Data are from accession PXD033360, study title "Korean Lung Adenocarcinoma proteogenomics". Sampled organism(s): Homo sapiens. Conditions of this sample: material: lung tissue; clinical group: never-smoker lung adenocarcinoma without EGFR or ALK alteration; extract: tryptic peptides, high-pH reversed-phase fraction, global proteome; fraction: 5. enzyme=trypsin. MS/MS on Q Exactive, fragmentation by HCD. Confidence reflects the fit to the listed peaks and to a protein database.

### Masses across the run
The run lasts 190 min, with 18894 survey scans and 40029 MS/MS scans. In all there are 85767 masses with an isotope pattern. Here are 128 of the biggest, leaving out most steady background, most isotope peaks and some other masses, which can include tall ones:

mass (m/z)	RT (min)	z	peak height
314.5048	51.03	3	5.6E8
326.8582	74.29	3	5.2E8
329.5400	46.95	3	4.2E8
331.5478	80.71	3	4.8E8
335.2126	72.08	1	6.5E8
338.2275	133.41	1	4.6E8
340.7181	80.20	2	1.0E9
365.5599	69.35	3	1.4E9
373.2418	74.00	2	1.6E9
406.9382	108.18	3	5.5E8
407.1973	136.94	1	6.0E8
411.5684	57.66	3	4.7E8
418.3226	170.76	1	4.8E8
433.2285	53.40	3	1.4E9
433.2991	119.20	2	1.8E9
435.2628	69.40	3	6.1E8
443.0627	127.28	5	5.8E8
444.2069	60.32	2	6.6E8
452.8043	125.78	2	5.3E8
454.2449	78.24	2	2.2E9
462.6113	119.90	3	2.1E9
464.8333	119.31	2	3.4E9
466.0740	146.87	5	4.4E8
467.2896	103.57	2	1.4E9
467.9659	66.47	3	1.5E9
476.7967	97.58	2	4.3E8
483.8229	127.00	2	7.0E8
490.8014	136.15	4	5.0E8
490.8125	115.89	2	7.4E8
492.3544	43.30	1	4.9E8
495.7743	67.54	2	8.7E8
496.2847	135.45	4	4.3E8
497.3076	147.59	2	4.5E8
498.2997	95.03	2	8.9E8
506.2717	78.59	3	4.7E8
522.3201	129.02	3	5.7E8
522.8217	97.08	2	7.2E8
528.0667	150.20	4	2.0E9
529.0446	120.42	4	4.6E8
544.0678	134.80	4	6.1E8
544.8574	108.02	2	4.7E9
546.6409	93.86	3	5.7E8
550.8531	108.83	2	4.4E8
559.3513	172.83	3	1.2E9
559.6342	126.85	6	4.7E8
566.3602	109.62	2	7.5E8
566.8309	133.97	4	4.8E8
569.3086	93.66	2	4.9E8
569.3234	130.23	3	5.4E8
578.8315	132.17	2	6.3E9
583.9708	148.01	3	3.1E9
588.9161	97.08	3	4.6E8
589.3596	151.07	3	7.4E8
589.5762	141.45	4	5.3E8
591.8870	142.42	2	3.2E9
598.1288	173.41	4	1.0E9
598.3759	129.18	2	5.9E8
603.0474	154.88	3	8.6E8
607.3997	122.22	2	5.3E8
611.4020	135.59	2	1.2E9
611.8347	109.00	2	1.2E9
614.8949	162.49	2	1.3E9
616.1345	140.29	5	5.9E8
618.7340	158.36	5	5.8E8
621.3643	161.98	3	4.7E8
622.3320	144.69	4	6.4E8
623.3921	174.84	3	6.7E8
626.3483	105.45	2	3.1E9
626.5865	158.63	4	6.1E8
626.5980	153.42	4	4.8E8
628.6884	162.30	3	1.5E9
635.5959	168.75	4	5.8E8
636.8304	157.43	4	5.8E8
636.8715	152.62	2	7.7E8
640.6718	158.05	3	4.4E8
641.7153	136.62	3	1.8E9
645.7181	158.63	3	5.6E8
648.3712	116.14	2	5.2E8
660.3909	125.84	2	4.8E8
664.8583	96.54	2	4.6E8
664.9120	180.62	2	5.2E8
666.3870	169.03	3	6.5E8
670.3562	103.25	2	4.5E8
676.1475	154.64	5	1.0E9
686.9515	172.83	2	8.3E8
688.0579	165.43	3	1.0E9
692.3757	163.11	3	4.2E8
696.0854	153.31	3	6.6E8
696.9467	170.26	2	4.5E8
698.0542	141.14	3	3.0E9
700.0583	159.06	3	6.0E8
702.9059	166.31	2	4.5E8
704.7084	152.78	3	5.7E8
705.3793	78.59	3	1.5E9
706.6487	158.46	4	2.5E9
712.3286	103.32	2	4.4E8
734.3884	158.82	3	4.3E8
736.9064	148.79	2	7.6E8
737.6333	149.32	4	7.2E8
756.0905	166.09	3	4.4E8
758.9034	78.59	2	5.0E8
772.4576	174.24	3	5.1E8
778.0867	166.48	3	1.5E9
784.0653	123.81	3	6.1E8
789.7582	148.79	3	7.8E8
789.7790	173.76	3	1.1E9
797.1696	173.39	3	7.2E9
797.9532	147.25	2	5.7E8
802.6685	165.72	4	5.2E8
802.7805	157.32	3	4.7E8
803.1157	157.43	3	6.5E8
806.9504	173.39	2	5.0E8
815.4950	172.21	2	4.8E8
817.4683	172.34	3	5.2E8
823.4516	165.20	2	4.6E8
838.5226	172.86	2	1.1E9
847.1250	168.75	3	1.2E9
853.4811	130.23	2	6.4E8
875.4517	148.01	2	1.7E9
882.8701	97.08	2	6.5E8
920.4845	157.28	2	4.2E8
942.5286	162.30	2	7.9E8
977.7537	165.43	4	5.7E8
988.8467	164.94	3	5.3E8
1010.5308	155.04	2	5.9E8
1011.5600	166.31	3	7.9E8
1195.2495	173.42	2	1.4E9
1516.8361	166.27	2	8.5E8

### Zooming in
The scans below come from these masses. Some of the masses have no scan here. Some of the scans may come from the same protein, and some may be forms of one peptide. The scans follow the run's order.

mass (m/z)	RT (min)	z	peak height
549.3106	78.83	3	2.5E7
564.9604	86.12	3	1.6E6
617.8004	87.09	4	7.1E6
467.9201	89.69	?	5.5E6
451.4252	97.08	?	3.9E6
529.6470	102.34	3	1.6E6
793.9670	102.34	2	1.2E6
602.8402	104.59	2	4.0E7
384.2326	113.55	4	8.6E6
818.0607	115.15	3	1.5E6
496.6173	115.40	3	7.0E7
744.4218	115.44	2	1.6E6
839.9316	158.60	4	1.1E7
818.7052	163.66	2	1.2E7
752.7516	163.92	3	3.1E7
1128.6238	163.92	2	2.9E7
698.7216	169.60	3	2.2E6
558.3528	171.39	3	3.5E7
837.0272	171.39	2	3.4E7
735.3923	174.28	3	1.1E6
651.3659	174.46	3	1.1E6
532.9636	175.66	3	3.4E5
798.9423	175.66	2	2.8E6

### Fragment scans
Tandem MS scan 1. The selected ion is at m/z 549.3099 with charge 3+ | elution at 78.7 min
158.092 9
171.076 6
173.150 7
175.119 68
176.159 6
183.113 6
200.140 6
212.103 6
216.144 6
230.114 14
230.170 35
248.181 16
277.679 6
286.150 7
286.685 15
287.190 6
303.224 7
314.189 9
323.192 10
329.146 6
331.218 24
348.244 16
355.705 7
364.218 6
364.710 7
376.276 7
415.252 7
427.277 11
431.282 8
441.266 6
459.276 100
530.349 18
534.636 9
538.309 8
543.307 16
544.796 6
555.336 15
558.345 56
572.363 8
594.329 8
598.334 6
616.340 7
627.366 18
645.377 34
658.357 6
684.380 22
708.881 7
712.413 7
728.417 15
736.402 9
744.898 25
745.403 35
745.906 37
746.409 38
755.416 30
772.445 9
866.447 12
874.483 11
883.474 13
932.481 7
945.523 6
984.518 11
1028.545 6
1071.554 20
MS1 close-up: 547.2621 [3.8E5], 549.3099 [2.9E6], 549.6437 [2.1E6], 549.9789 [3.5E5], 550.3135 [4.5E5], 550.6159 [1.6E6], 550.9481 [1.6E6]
Assignment: (tmt)-TQVSTQAEQLRR
How sure: high, 99%
Alternative assignments: n/a
Protein: Apolipoprotein A-IV (APOA4, P06727)
Assigned peaks: 175.119 (y1+ +R), 572.363 (y4+ +QLR), 286.685 (y4++), 772.445 (y6+ +AE), 544.796 (y9++ +STQ), 594.329 (y10++ +V), 658.357 (y11++ +Q), 331.218 (b1+ +(tmt)-T), 459.276 (b2+ +Q), 558.345 (b3+ +V), 645.377 (b4+ +S), 874.483 (b6+ +TQ), 945.523 (b7+ +A), 736.402 (b11++), 158.092 (y1-NH3+), 427.277 (y3-NH3+), 555.336 (y4-NH3+), 684.380 (y5-NH3+), 755.416 (y6-NH3+), 883.474 (y7-NH3+), 984.518 (y8-NH3+), 1071.554 (y9-NH3+), 441.266 (b2-H2O+), 627.366 (b4-H2O+), 728.417 (b5-H2O+), 303.224 (a1+), 431.282 (a2+), 530.349 (a3+), 543.307 (p-H2O+++), 212.103 (internal-TQ-H2O), 230.114 (internal-TQ), 329.146 (internal-QAE), 230.170 (tag ion)

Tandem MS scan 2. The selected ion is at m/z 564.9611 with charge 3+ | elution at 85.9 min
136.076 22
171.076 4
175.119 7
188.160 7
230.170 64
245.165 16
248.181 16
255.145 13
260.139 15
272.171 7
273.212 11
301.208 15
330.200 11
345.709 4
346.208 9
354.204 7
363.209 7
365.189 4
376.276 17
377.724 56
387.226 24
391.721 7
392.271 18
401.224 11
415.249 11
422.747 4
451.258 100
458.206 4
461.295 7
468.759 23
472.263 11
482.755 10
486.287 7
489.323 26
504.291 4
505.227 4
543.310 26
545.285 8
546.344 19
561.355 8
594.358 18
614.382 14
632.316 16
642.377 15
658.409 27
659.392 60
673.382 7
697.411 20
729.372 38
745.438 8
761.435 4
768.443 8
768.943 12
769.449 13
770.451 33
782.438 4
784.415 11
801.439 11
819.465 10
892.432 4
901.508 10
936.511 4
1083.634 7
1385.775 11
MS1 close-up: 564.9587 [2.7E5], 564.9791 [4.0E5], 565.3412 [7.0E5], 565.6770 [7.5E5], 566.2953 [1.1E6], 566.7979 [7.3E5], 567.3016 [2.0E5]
Assignment: (tmt)-RTEGQYPSIC(cam)PR
How sure: high, 99%
Alternative assignments: n/a
Protein: Protein mono-ADP-ribosyltransferase PARP4 (PARP4, Q9UKK3)
Assigned peaks: 175.119 (y1+ +R), 272.171 (y2+ +P), 545.285 (y4+ +IC(cam)), 632.316 (y5+ +S), 729.372 (y6+ +P), 365.189 (y6++), 892.432 (y7+ +Y), 673.382 (b4+), 801.439 (b5+ +Q), 401.224 (b5++), 482.755 (b6++ +Y), 255.145 (y2-NH3+), 784.415 (b5-NH3+), 136.076 (Imm-Y), 230.170 (tag ion)

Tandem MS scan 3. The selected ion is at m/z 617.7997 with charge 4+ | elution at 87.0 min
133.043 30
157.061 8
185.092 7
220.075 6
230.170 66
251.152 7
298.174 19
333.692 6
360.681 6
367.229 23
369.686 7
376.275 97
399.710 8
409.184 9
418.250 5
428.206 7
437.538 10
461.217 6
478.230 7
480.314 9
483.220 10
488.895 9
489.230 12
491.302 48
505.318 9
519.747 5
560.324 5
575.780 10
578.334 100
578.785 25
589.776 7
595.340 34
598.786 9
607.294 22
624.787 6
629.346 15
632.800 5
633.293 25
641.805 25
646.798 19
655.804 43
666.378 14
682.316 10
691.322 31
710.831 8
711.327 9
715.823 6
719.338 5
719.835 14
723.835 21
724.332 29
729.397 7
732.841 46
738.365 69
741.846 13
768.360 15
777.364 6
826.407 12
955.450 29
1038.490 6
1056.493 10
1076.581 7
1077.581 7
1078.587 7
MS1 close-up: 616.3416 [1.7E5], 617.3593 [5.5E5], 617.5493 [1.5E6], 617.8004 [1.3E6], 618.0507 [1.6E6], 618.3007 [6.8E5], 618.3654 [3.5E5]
Assignment: (tmt)-HLDAC(cam)ETM(ox)GNATAIC(cam)SDK(tmt)
How sure: fairly high, 90%
Alternative assignments: n/a
Protein: Plasma membrane calcium-transporting ATPase 4 (ATP2B4, P23634) (or a close relative)
Assigned peaks: 376.275 (y1+ +K(tmt)), 491.302 (y2+ +D), 578.334 (y3+ +S), 738.365 (y4+ +C(cam)), 369.686 (y4++), 367.229 (b1+ +(tmt)-H), 480.314 (b2+ +L), 595.340 (b3+ +D), 298.174 (b3++), 666.378 (b4+ +A), 333.692 (b4++), 826.407 (b5+ +C(cam)), 955.450 (b6+ +E), 478.230 (b6++), 1056.493 (b7+ +T), 560.324 (y3-H2O+), 360.681 (y4-H2O++), 1038.490 (b7-H2O+), 519.747 (b7-H2O++), 133.043 (Imm-C(cam)), 230.170 (tag ion)

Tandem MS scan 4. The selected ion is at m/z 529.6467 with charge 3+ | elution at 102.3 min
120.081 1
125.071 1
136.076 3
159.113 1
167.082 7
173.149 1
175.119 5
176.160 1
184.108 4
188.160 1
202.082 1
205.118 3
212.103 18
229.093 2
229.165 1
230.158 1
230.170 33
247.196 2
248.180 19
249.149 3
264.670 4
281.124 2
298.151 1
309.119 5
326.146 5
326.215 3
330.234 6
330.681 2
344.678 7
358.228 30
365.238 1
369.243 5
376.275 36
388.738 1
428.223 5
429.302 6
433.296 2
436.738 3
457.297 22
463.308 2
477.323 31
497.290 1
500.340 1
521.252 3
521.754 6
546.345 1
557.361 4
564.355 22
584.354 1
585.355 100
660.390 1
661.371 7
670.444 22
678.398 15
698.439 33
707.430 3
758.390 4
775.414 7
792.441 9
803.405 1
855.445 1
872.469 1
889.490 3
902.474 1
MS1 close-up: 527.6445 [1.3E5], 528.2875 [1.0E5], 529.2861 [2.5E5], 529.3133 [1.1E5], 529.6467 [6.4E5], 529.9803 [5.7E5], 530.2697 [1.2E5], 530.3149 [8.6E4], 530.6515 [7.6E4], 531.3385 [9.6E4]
Assignment: (tmt)-QVAGLPNNSTK(tmt)
How sure: high, 99%
Alternative assignments: n/a
Protein: Rho GTPase-activating protein 12 (ARHGAP12, Q8IWW6)
Assigned peaks: 376.275 (y1+ +K(tmt)), 477.323 (y2+ +T), 564.355 (y3+ +S), 678.398 (y4+ +N), 792.441 (y5+ +N), 889.490 (y6+ +P), 358.228 (b1+ +(tmt)-Q), 457.297 (b2+ +V), 585.355 (b4+ +AG), 698.439 (b5+ +L), 230.158 (y2-H2O++), 546.345 (y3-H2O+), 660.390 (y4-H2O+), 661.371 (y4-NH3+), 775.414 (y5-NH3+), 872.469 (y6-NH3+), 436.738 (y6-NH3++), 330.234 (a1+), 429.302 (a2+), 500.340 (a3+), 557.361 (a4+), 670.444 (a5+), 184.108 (internal-PN-CO), 202.082 (internal-NS), 212.103 (internal-PN), 229.093 (internal-NN), 326.146 (internal-PNN), 230.170 (tag ion)

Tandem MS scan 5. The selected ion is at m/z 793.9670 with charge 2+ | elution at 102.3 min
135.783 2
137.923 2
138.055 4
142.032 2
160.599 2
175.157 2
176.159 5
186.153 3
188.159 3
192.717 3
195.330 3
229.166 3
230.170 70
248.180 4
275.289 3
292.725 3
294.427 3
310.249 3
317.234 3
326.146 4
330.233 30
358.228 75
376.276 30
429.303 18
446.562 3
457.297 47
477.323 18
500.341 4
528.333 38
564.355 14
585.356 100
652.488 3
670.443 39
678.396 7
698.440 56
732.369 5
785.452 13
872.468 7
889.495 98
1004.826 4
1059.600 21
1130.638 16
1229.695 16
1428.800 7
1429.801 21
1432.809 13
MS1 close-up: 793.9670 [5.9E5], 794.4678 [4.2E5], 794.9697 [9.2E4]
Same neutral mass as scan 4, at another charge and at about the same time. Recurring here: that scan's b2+, b4+, b5+, y1+, y2+, y3+, y4+ and y6+.
Assignment: (tmt)-QVAGLPNNSTK(tmt)
How sure: high, 99%
Alternative assignments: n/a
Protein: Rho GTPase-activating protein 12 (ARHGAP12, Q8IWW6)
Assigned peaks: 376.276 (y1+ +K(tmt)), 477.323 (y2+ +T), 564.355 (y3+ +S), 678.396 (y4+ +N), 889.495 (y6+ +PN), 1059.600 (y8+ +GL), 1130.638 (y9+ +A), 1229.695 (y10+ +V), 358.228 (b1+ +(tmt)-Q), 457.297 (b2+ +V), 528.333 (b3+ +A), 585.356 (b4+ +G), 698.440 (b5+ +L), 872.468 (y6-NH3+), 330.233 (a1+), 429.303 (a2+), 500.341 (a3+), 670.443 (a5+), 785.452 (p-NH3++), 326.146 (internal-PNN), 230.170 (tag ion)

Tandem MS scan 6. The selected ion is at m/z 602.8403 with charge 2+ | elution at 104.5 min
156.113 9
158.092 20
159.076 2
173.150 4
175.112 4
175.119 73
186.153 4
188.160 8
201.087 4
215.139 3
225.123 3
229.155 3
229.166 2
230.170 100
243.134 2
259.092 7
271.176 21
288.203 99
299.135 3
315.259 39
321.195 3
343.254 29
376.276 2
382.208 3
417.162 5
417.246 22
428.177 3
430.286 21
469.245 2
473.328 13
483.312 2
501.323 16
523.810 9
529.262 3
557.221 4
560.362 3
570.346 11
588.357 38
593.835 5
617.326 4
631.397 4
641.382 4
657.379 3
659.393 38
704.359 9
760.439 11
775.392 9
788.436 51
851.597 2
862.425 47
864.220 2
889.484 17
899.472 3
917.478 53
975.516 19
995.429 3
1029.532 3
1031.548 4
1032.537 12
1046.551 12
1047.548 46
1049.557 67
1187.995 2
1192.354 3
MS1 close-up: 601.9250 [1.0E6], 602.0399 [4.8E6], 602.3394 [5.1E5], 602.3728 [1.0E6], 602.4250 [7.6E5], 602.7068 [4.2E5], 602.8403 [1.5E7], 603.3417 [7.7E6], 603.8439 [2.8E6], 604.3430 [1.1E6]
Assignment: (tmt)-ISASAEELR
How sure: high, 99%
Alternative assignments: n/a
Protein: Apolipoprotein A-IV (APOA4, P06727)
Assigned peaks: 175.119 (y1+ +R), 288.203 (y2+ +L), 417.246 (y3+ +E), 617.326 (y5+ +AE), 704.359 (y6+ +S), 775.392 (y7+ +A), 862.425 (y8+ +S), 343.254 (b1+ +(tmt)-I), 430.286 (b2+ +S), 501.323 (b3+ +A), 588.357 (b4+ +S), 659.393 (b5+ +A), 788.436 (b6+ +E), 917.478 (b7+ +E), 158.092 (y1-NH3+), 271.176 (y2-NH3+), 529.262 (y4-NH3+), 483.312 (b3-H2O+), 570.346 (b4-H2O+), 641.382 (b5-H2O+), 899.472 (b7-H2O+), 315.259 (a1+), 473.328 (a3+), 560.362 (a4+), 631.397 (a5+), 760.439 (a6+), 889.484 (a7+), 593.835 (p-H2O++), 159.076 (internal-SA), 201.087 (internal-AE), 215.139 (internal-EL-CO), 225.123 (internal-EL-H2O), 243.134 (internal-EL), 259.092 (internal-EE), 417.162 (internal-SAEE), 230.170 (tag ion)

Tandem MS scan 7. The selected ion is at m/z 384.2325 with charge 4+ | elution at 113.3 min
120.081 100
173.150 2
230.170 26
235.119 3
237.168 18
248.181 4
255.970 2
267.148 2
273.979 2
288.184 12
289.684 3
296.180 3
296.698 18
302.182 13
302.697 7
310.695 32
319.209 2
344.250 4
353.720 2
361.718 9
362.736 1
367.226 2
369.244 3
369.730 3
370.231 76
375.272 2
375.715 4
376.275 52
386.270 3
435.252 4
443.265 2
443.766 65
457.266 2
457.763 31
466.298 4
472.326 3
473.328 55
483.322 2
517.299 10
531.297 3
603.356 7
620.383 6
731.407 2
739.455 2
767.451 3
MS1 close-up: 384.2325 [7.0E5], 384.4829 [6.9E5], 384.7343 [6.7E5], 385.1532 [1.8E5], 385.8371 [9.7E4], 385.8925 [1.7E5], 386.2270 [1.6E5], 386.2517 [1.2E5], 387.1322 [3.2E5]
Assignment: (tmt)-RPHFFFPK(tmt)
How sure: high, 99%
Alternative assignments: n/a
Protein: Clusterin (CLU, P10909)
Assigned peaks: 376.275 (y1+ +K(tmt)), 473.328 (y2+ +P), 237.168 (y2++), 386.270 (b1+ +(tmt)-R), 483.322 (b2+ +P), 620.383 (b3+ +H), 310.695 (b3++), 767.451 (b4+ +F), 457.763 (b5++ +F), 531.297 (b6++ +F), 466.298 (b2-NH3+), 603.356 (b3-NH3+), 302.182 (b3-NH3++), 375.715 (b4-NH3++), 739.455 (a4+), 235.119 (internal-PH), 120.081 (Imm-F), 230.170 (tag ion)

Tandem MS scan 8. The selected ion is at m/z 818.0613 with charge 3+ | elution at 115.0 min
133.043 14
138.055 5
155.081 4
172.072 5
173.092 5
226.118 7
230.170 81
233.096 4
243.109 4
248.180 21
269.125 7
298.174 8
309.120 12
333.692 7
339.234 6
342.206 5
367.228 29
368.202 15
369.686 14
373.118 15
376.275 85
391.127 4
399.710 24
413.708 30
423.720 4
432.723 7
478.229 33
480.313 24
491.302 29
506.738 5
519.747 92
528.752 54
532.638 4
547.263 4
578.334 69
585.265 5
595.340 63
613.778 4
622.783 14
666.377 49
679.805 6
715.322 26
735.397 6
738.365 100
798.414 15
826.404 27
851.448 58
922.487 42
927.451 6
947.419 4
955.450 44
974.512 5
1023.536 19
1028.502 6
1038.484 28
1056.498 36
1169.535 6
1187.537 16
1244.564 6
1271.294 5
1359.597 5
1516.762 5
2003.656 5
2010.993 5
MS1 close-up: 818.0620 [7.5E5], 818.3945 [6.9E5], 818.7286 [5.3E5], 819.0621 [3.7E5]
Compared with scan 3, the neutral mass is about 16.01 Da lighter. Shared peaks include scan 3's b6+, b6++, b7+, y1+, y2+, y3+, y4+ and y4++.
Assignment: (tmt)-HLDAC(cam)ETMGNATAIC(cam)SDK(tmt)
How sure: high, 99%
Alternative assignments: n/a
Protein: Plasma membrane calcium-transporting ATPase 4 (ATP2B4, P23634) (or a close relative)
Assigned peaks: 376.275 (y1+ +K(tmt)), 491.302 (y2+ +D), 578.334 (y3+ +S), 738.365 (y4+ +C(cam)), 369.686 (y4++), 851.448 (y5+ +I), 922.487 (y6+ +A), 1023.536 (y7+ +T), 367.228 (b1+ +(tmt)-H), 480.313 (b2+ +L), 595.340 (b3+ +D), 298.174 (b3++), 666.377 (b4+ +A), 333.692 (b4++), 826.404 (b5+ +C(cam)), 413.708 (b5++), 955.450 (b6+ +E), 478.229 (b6++), 1056.498 (b7+ +T), 528.752 (b7++), 1187.537 (b8+ +M), 1244.564 (b9+ +G), 622.783 (b9++), 679.805 (b10++ +N), 715.322 (b11++ +A), 1038.484 (b7-H2O+), 519.747 (b7-H2O++), 1169.535 (b8-H2O+), 585.265 (b8-H2O++), 613.778 (b9-H2O++), 339.234 (a1+), 798.414 (a5+), 927.451 (a6+), 1028.502 (a7+), 155.081 (internal-AT-H2O), 172.072 (internal-GN), 173.092 (internal-AT), 233.096 (internal-TM), 243.109 (internal-GNA), 373.118 (internal-C(cam)ET-H2O), 391.127 (internal-C(cam)ET), 133.043 (Imm-C(cam)), 230.170 (tag ion)

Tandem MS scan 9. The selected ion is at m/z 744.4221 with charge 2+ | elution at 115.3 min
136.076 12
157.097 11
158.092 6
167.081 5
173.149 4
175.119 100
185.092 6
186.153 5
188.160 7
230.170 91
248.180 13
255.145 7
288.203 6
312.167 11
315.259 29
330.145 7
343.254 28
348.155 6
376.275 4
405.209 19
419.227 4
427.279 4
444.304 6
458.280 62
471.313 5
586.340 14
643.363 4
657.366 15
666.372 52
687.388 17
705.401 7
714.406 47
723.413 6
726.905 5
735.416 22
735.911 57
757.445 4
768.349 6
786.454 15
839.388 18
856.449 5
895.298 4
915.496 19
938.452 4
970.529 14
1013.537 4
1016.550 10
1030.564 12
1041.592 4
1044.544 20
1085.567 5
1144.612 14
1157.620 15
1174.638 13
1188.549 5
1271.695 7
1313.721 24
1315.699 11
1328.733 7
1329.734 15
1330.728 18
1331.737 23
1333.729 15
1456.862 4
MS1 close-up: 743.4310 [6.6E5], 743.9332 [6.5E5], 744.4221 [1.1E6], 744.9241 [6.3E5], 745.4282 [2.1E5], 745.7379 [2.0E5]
Assignment: (tmt)-IDQTVEELRR
How sure: high, 99%
Alternative assignments: n/a
Protein: Apolipoprotein A-IV (APOA4, P06727)
Assigned peaks: 175.119 (y1+ +R), 444.304 (y3+ +LR), 1030.564 (y8+), 343.254 (b1+ +(tmt)-I), 458.280 (b2+ +D), 586.340 (b3+ +Q), 687.388 (b4+ +T), 786.454 (b5+ +V), 915.496 (b6+ +E), 1044.544 (b7+ +E), 1157.620 (b8+ +L), 1313.721 (b9+ +R), 657.366 (b9++), 158.092 (y1-NH3+), 427.279 (y3-NH3+), 1013.537 (y8-NH3+), 315.259 (a1+), 1016.550 (a7+), 735.416 (p-H2O++), 735.911 (p-NH3++), 230.170 (tag ion)

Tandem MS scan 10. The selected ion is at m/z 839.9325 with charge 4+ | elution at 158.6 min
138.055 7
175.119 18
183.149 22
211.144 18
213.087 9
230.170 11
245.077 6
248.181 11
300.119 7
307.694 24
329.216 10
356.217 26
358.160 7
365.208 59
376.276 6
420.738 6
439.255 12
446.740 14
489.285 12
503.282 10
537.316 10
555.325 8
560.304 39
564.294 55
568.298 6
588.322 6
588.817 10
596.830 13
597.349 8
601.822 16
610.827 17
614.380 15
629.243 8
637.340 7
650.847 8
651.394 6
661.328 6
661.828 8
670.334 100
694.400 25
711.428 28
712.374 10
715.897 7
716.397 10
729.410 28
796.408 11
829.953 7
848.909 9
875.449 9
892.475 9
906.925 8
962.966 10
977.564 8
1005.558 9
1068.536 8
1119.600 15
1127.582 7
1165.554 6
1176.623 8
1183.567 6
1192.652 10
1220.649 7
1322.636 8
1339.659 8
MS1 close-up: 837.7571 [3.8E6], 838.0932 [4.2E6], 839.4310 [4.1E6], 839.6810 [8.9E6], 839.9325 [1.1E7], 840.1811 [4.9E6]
Assignment: (tmt)-RLDDYLNTPLLDEIDPDSAEEPPVSRR at M+2
How sure: high, 99%
Alternative assignments: n/a
Protein: Chloride intracellular channel protein 2 (CLIC2, O15247)
Assigned peaks: 175.119 (y1+ +R), 711.428 (y6+), 356.217 (y6++), 420.738 (y7++ +E), 1127.582 (y10+ +SAE), 564.294 (y10++), 1339.659 (y12+ +PD), 670.334 (y12++), 848.909 (y15++ +EID), 962.966 (y17++ +LD), 614.380 (b3+ +(tmt)-RLD), 307.694 (b3++), 729.410 (b4+ +D), 365.208 (b4++), 892.475 (b5+ +Y), 446.740 (b5++), 1005.558 (b6+ +L), 503.282 (b6++), 1119.600 (b7+ +N), 560.304 (b7++), 1220.649 (b8+ +T), 610.827 (b8++), 715.897 (b10++ +PL), 829.953 (b12++ +LD), 1322.636 (b21++), 694.400 (y6-NH3+), 661.328 (y12-H2O++), 875.449 (b5-NH3+), 601.822 (b8-H2O++), 650.847 (b9-NH3++), 977.564 (a6+), 1192.652 (a8+), 183.149 (internal-PL-CO), 211.144 (internal-PL), 213.087 (internal-DP), 245.077 (internal-DE), 300.119 (internal-PDS), 358.160 (internal-LDE), 439.255 (internal-PLLD), 537.316 (internal-PPVSR), 568.298 (internal-PLLDE), 629.243 (internal-PDSAEE), 230.170 (tag ion), 661.828 (y12-H2O++ iso1), 716.397 (b10++ iso1)

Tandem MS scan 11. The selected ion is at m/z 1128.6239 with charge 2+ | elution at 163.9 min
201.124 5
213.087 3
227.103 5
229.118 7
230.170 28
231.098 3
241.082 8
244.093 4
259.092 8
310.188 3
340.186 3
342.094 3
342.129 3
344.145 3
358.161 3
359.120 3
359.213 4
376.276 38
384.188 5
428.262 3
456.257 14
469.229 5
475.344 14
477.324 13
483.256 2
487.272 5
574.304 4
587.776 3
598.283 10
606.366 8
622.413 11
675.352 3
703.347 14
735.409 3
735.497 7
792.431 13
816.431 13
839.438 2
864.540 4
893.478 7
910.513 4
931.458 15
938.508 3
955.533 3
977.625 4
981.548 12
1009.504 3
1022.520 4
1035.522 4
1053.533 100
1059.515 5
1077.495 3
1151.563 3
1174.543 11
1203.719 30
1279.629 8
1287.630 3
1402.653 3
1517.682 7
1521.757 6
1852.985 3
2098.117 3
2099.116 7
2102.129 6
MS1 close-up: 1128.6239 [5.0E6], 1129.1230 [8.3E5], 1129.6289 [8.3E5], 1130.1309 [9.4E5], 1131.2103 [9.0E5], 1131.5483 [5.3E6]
Assignment: (ac)-SGLRPGTQVDPEIELFVK(tmt)
How sure: high, 99%
Alternative assignments: n/a
Protein: Chloride intracellular channel protein 2 (CLIC2, O15247)
Assigned peaks: 376.276 (y1+ +K(tmt)), 475.344 (y2+ +V), 622.413 (y3+ +F), 735.497 (y4+ +L), 864.540 (y5+ +E), 977.625 (y6+ +I), 1203.719 (y8+ +PE), 456.257 (b4+), 839.438 (b8+), 938.508 (b9+ +V), 1053.533 (b10+ +D), 1279.629 (b12+ +PE), 1521.757 (b14+ +IE), 1035.522 (b10-H2O+), 428.262 (a4+), 910.513 (a9+), 213.087 (internal-DP), 227.103 (internal-PE), 340.186 (internal-PEI), 342.129 (internal-DPE), 384.188 (internal-PGTQ), 469.229 (internal-PEIE), 483.256 (internal-PGTQV), 598.283 (internal-PGTQVD), 230.170 (tag ion)

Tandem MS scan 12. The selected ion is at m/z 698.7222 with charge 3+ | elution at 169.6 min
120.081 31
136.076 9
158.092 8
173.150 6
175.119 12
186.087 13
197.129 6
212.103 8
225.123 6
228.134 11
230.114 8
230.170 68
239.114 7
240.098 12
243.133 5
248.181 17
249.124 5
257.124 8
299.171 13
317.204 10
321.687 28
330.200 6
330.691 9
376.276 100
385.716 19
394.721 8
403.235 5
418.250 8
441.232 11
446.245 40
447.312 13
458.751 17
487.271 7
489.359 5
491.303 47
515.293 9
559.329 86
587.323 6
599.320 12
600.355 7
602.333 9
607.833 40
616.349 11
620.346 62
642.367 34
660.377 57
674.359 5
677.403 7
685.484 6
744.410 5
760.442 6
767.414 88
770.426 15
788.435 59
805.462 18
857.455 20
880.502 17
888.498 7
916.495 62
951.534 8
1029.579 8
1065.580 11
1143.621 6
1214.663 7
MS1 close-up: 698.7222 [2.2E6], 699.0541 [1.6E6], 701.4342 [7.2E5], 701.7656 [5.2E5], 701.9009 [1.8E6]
Assignment: (tmt)-SELTQQLNALFQ(deam)DK(tmt)
How sure: high, 99%
Alternative assignments: n/a
Protein: Apolipoprotein A-IV (APOA4, P06727)
Assigned peaks: 376.276 (y1+ +K(tmt)), 491.303 (y2+ +D), 620.346 (y3+ +Q(deam)), 767.414 (y4+ +F), 880.502 (y5+ +L), 951.534 (y6+ +A), 1065.580 (y7+ +N), 317.204 (b1+ +(tmt)-S), 446.245 (b2+ +E), 559.329 (b3+ +L), 660.377 (b4+ +T), 788.435 (b5+ +Q), 916.495 (b6+ +Q), 1029.579 (b7+ +L), 1143.621 (b8+ +N), 1214.663 (b9+ +A), 602.333 (y3-H2O+), 642.367 (b4-H2O+), 770.426 (b5-H2O+), 418.250 (a2+), 760.442 (a5+), 888.498 (a6+), 158.092 (internal-NA-CO), 186.087 (internal-NA), 212.103 (internal-TQ-H2O), 225.123 (internal-EL-H2O), 228.134 (internal-LN), 230.114 (internal-TQ), 243.133 (internal-EL), 257.124 (internal-QQ), 299.171 (internal-LNA), 120.081 (Imm-F), 230.170 (tag ion)

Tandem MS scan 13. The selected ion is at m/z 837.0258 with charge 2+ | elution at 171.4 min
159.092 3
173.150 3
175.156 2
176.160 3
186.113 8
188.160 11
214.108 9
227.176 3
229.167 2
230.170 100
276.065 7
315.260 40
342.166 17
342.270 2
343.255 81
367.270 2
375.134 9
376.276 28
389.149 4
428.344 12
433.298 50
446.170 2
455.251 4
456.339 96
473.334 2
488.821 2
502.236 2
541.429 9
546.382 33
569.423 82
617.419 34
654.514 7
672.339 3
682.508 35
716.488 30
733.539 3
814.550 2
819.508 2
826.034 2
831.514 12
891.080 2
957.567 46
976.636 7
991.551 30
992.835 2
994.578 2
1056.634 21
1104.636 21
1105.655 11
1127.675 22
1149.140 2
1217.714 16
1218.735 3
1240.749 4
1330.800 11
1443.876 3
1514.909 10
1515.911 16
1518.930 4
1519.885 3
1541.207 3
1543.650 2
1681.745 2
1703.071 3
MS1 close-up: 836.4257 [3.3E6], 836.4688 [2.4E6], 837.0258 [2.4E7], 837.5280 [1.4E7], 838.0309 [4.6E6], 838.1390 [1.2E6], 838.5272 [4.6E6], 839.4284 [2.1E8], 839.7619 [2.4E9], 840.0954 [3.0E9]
Assignment: (tmt)-LLLIC(cam)DVALGK(tmt)
How sure: high, 99%
Alternative assignments: n/a
Protein: Protein mono-ADP-ribosyltransferase PARP4 (PARP4, Q9UKK3)
Assigned peaks: 376.276 (y1+ +K(tmt)), 433.298 (y2+ +G), 546.382 (y3+ +L), 617.419 (y4+ +A), 716.488 (y5+ +V), 831.514 (y6+ +D), 991.551 (y7+ +C(cam)), 1104.636 (y8+ +I), 1217.714 (y9+ +L), 1330.800 (y10+ +L), 343.255 (b1+ +(tmt)-L), 456.339 (b2+ +L), 569.423 (b3+ +L), 682.508 (b4+ +I), 957.567 (b6+ +C(cam)D), 1056.634 (b7+ +V), 1127.675 (b8+ +A), 1240.749 (b9+ +L), 315.260 (a1+), 428.344 (a2+), 541.429 (a3+), 654.514 (a4+), 227.176 (internal-LL), 276.065 (internal-C(cam)D), 375.134 (internal-C(cam)DV), 389.149 (internal-IC(cam)D), 446.170 (internal-C(cam)DVA), 502.236 (internal-LIC(cam)D), 230.170 (tag ion)

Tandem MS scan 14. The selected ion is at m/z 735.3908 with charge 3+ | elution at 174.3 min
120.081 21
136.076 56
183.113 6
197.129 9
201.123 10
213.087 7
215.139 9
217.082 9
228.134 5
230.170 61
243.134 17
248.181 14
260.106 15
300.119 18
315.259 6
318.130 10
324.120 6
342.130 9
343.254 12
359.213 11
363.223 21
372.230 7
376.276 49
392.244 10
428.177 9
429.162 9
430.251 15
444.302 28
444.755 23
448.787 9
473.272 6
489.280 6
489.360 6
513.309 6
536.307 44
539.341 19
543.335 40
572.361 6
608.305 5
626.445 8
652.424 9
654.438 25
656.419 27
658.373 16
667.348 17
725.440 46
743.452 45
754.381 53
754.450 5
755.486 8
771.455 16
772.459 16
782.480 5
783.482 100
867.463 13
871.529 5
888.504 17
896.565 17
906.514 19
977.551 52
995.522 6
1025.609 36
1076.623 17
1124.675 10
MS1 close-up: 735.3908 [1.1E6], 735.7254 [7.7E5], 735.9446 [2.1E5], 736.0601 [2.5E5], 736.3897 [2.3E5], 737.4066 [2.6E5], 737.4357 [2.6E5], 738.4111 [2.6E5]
Assignment: (tmt)-EALISYAVMQ(deam)ISMC(cam)K(tmt) at M+1
How sure: low, 50%
Alternative assignments: (tmt)-EALISYAVMQISMC(cam)K(tmt) at M+2 [low, 40%]
Protein: Sorting nexin-4 (SNX4, O95219)
Assigned peaks (top candidate): 376.276 (y1+ +K(tmt)), 536.307 (y2+ +C(cam)), 667.348 (y3+ +M), 754.381 (y4+ +S), 867.463 (y5+ +I), 359.213 (b1+ +(tmt)-E), 430.251 (b2+ +A), 543.335 (b3+ +L), 656.419 (b4+ +I), 743.452 (b5+ +S), 906.514 (b6+ +Y), 977.551 (b7+ +A), 1076.623 (b8+ +V), 725.440 (b5-H2O+), 888.504 (b6-H2O+), 183.113 (internal-IS-H2O), 201.123 (internal-IS), 215.139 (internal-Q(deam)I-CO), 243.134 (internal-Q(deam)I), 136.076 (Imm-Y), 230.170 (tag ion)

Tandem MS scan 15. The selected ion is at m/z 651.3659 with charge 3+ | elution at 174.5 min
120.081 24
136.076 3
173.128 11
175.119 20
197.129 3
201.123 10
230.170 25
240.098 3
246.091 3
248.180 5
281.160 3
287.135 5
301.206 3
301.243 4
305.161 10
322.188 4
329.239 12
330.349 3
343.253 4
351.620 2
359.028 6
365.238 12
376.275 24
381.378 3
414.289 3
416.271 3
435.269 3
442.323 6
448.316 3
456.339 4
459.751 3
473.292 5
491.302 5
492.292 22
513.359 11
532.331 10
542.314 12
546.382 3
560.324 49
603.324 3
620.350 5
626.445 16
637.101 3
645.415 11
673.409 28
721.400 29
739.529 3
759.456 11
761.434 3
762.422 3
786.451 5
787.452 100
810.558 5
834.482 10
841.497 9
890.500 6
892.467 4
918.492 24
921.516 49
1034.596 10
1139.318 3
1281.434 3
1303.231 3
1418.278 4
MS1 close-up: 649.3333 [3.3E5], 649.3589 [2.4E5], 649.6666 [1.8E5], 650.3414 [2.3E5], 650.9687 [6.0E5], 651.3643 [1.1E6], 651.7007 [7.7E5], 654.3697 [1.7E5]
Assignment: (tmt)-VSGSINMLSLTQGLFR
How sure: high, 99%
Alternative assignments: n/a
Protein: Small ribosomal subunit protein uS5m (MRPS5, P82675)
Assigned peaks: 175.119 (y1+ +R), 322.188 (y2+ +F), 435.269 (y3+ +L), 492.292 (y4+ +G), 620.350 (y5+ +Q), 721.400 (y6+ +T), 834.482 (y7+ +L), 921.516 (y8+ +S), 1034.596 (y9+ +L), 329.239 (b1+ +(tmt)-V), 416.271 (b2+ +S), 473.292 (b3+ +G), 560.324 (b4+ +S), 673.409 (b5+ +I), 787.452 (b6+ +N), 918.492 (b7+ +M), 305.161 (y2-NH3+), 603.324 (y5-NH3+), 542.314 (b4-H2O+), 301.243 (a1+), 532.331 (a4+), 645.415 (a5+), 759.456 (a6+), 890.500 (a7+), 173.128 (internal-SI-CO), 201.123 (internal-SI), 246.091 (internal-NM), 287.135 (internal-TQG), 120.081 (Imm-F), 230.170 (tag ion)

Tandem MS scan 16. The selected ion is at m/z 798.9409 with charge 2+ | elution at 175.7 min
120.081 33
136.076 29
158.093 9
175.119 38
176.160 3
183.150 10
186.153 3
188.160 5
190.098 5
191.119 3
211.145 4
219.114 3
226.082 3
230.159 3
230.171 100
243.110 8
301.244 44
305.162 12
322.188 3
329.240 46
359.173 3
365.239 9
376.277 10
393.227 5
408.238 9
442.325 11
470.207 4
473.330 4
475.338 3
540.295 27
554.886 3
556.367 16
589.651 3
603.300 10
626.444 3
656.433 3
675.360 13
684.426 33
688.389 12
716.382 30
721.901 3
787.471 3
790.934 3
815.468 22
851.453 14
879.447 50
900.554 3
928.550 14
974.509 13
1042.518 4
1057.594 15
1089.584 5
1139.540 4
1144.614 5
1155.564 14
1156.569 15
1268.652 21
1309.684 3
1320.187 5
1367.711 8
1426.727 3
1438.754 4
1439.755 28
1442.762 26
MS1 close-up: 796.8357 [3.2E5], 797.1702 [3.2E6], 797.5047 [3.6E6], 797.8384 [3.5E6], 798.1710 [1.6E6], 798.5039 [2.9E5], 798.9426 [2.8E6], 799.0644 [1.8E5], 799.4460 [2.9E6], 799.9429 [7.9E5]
Assignment: (tmt)-VINQMLEFAFR
How sure: high, 99%
Alternative assignments: n/a
Protein: Transcription initiation factor TFIID subunit 9B (TAF9B, Q9HBM6) (or a close relative)
Assigned peaks: 175.119 (y1+ +R), 322.188 (y2+ +F), 393.227 (y3+ +A), 540.295 (y4+ +F), 1155.564 (y9+), 1268.652 (y10+ +I), 329.240 (b1+ +(tmt)-V), 442.325 (b2+ +I), 556.367 (b3+ +N), 684.426 (b4+ +Q), 815.468 (b5+ +M), 928.550 (b6+ +L), 1057.594 (b7+ +E), 158.093 (y1-NH3+), 305.162 (y2-NH3+), 301.244 (a1+), 656.433 (a4+), 787.471 (a5+), 900.554 (a6+), 191.119 (internal-FA-CO), 219.114 (internal-FA), 243.110 (internal-NQ), 120.081 (Imm-F), 230.171 (tag ion), 1156.569 (y9+ iso1)

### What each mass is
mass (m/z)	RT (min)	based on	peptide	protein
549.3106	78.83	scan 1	(tmt)-TQVSTQAEQLRR	APOA4
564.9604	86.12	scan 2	(tmt)-RTEGQYPSIC(cam)PR	PARP4
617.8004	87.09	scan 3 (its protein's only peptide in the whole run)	(tmt)-HLDAC(cam)ETM(ox)GNATAIC(cam)SDK(tmt)	ATP2B4 (or a close relative) (rests on one peptide)
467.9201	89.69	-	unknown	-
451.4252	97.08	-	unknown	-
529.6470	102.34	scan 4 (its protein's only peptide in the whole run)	(tmt)-QVAGLPNNSTK(tmt)	ARHGAP12 (rests on one peptide)
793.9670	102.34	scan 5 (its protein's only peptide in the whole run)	(tmt)-QVAGLPNNSTK(tmt)	ARHGAP12 (rests on one peptide)
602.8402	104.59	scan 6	(tmt)-ISASAEELR	APOA4
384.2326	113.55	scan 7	(tmt)-RPHFFFPK(tmt)	CLU
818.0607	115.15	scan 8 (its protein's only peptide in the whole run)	(tmt)-HLDAC(cam)ETMGNATAIC(cam)SDK(tmt)	ATP2B4 (or a close relative) (rests on one peptide)
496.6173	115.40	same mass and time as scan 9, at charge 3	(tmt)-IDQTVEELRR	APOA4
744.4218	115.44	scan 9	(tmt)-IDQTVEELRR	APOA4
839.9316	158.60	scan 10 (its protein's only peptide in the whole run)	(tmt)-RLDDYLNTPLLDEIDPDSAEEPPVSRR at M+2	CLIC2 (rests on one peptide)
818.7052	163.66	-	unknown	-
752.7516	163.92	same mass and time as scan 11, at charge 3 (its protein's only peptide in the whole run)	(ac)-SGLRPGTQVDPEIELFVK(tmt)	CLIC2 (rests on one peptide)
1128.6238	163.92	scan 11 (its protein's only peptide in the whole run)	(ac)-SGLRPGTQVDPEIELFVK(tmt)	CLIC2 (rests on one peptide)
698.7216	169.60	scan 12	(tmt)-SELTQQLNALFQ(deam)DK(tmt)	APOA4
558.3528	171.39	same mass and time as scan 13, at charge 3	(tmt)-LLLIC(cam)DVALGK(tmt)	PARP4
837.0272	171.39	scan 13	(tmt)-LLLIC(cam)DVALGK(tmt)	PARP4
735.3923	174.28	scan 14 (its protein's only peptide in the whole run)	(tmt)-EALISYAVMQ(deam)ISMC(cam)K(tmt) at M+1 (uncertain)	SNX4 (rests on one peptide)
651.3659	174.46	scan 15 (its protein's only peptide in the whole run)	(tmt)-VSGSINMLSLTQGLFR	MRPS5 (rests on one peptide)
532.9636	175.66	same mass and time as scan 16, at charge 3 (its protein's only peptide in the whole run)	(tmt)-VINQMLEFAFR	TAF9B (or a close relative) (rests on one peptide)
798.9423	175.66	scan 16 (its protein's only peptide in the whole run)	(tmt)-VINQMLEFAFR	TAF9B (or a close relative) (rests on one peptide)

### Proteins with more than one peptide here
- Scans 1, 6, 9 and 12: 4 peptides of Apolipoprotein A-IV (APOA4, P06727). These scans cover residues 52-65, 144-155, 212-221 and 256-264 of its 396 residues.
- Scans 2 and 13: 2 peptides of Protein mono-ADP-ribosyltransferase PARP4 (PARP4, Q9UKK3). These scans cover residues 499-509 and 1678-1689 of its 1724 residues.
- Scans 10 and 11: 2 peptides of Chloride intracellular channel protein 2 (CLIC2, O15247). These scans cover residues 2-19 and 145-171 of its 247 residues.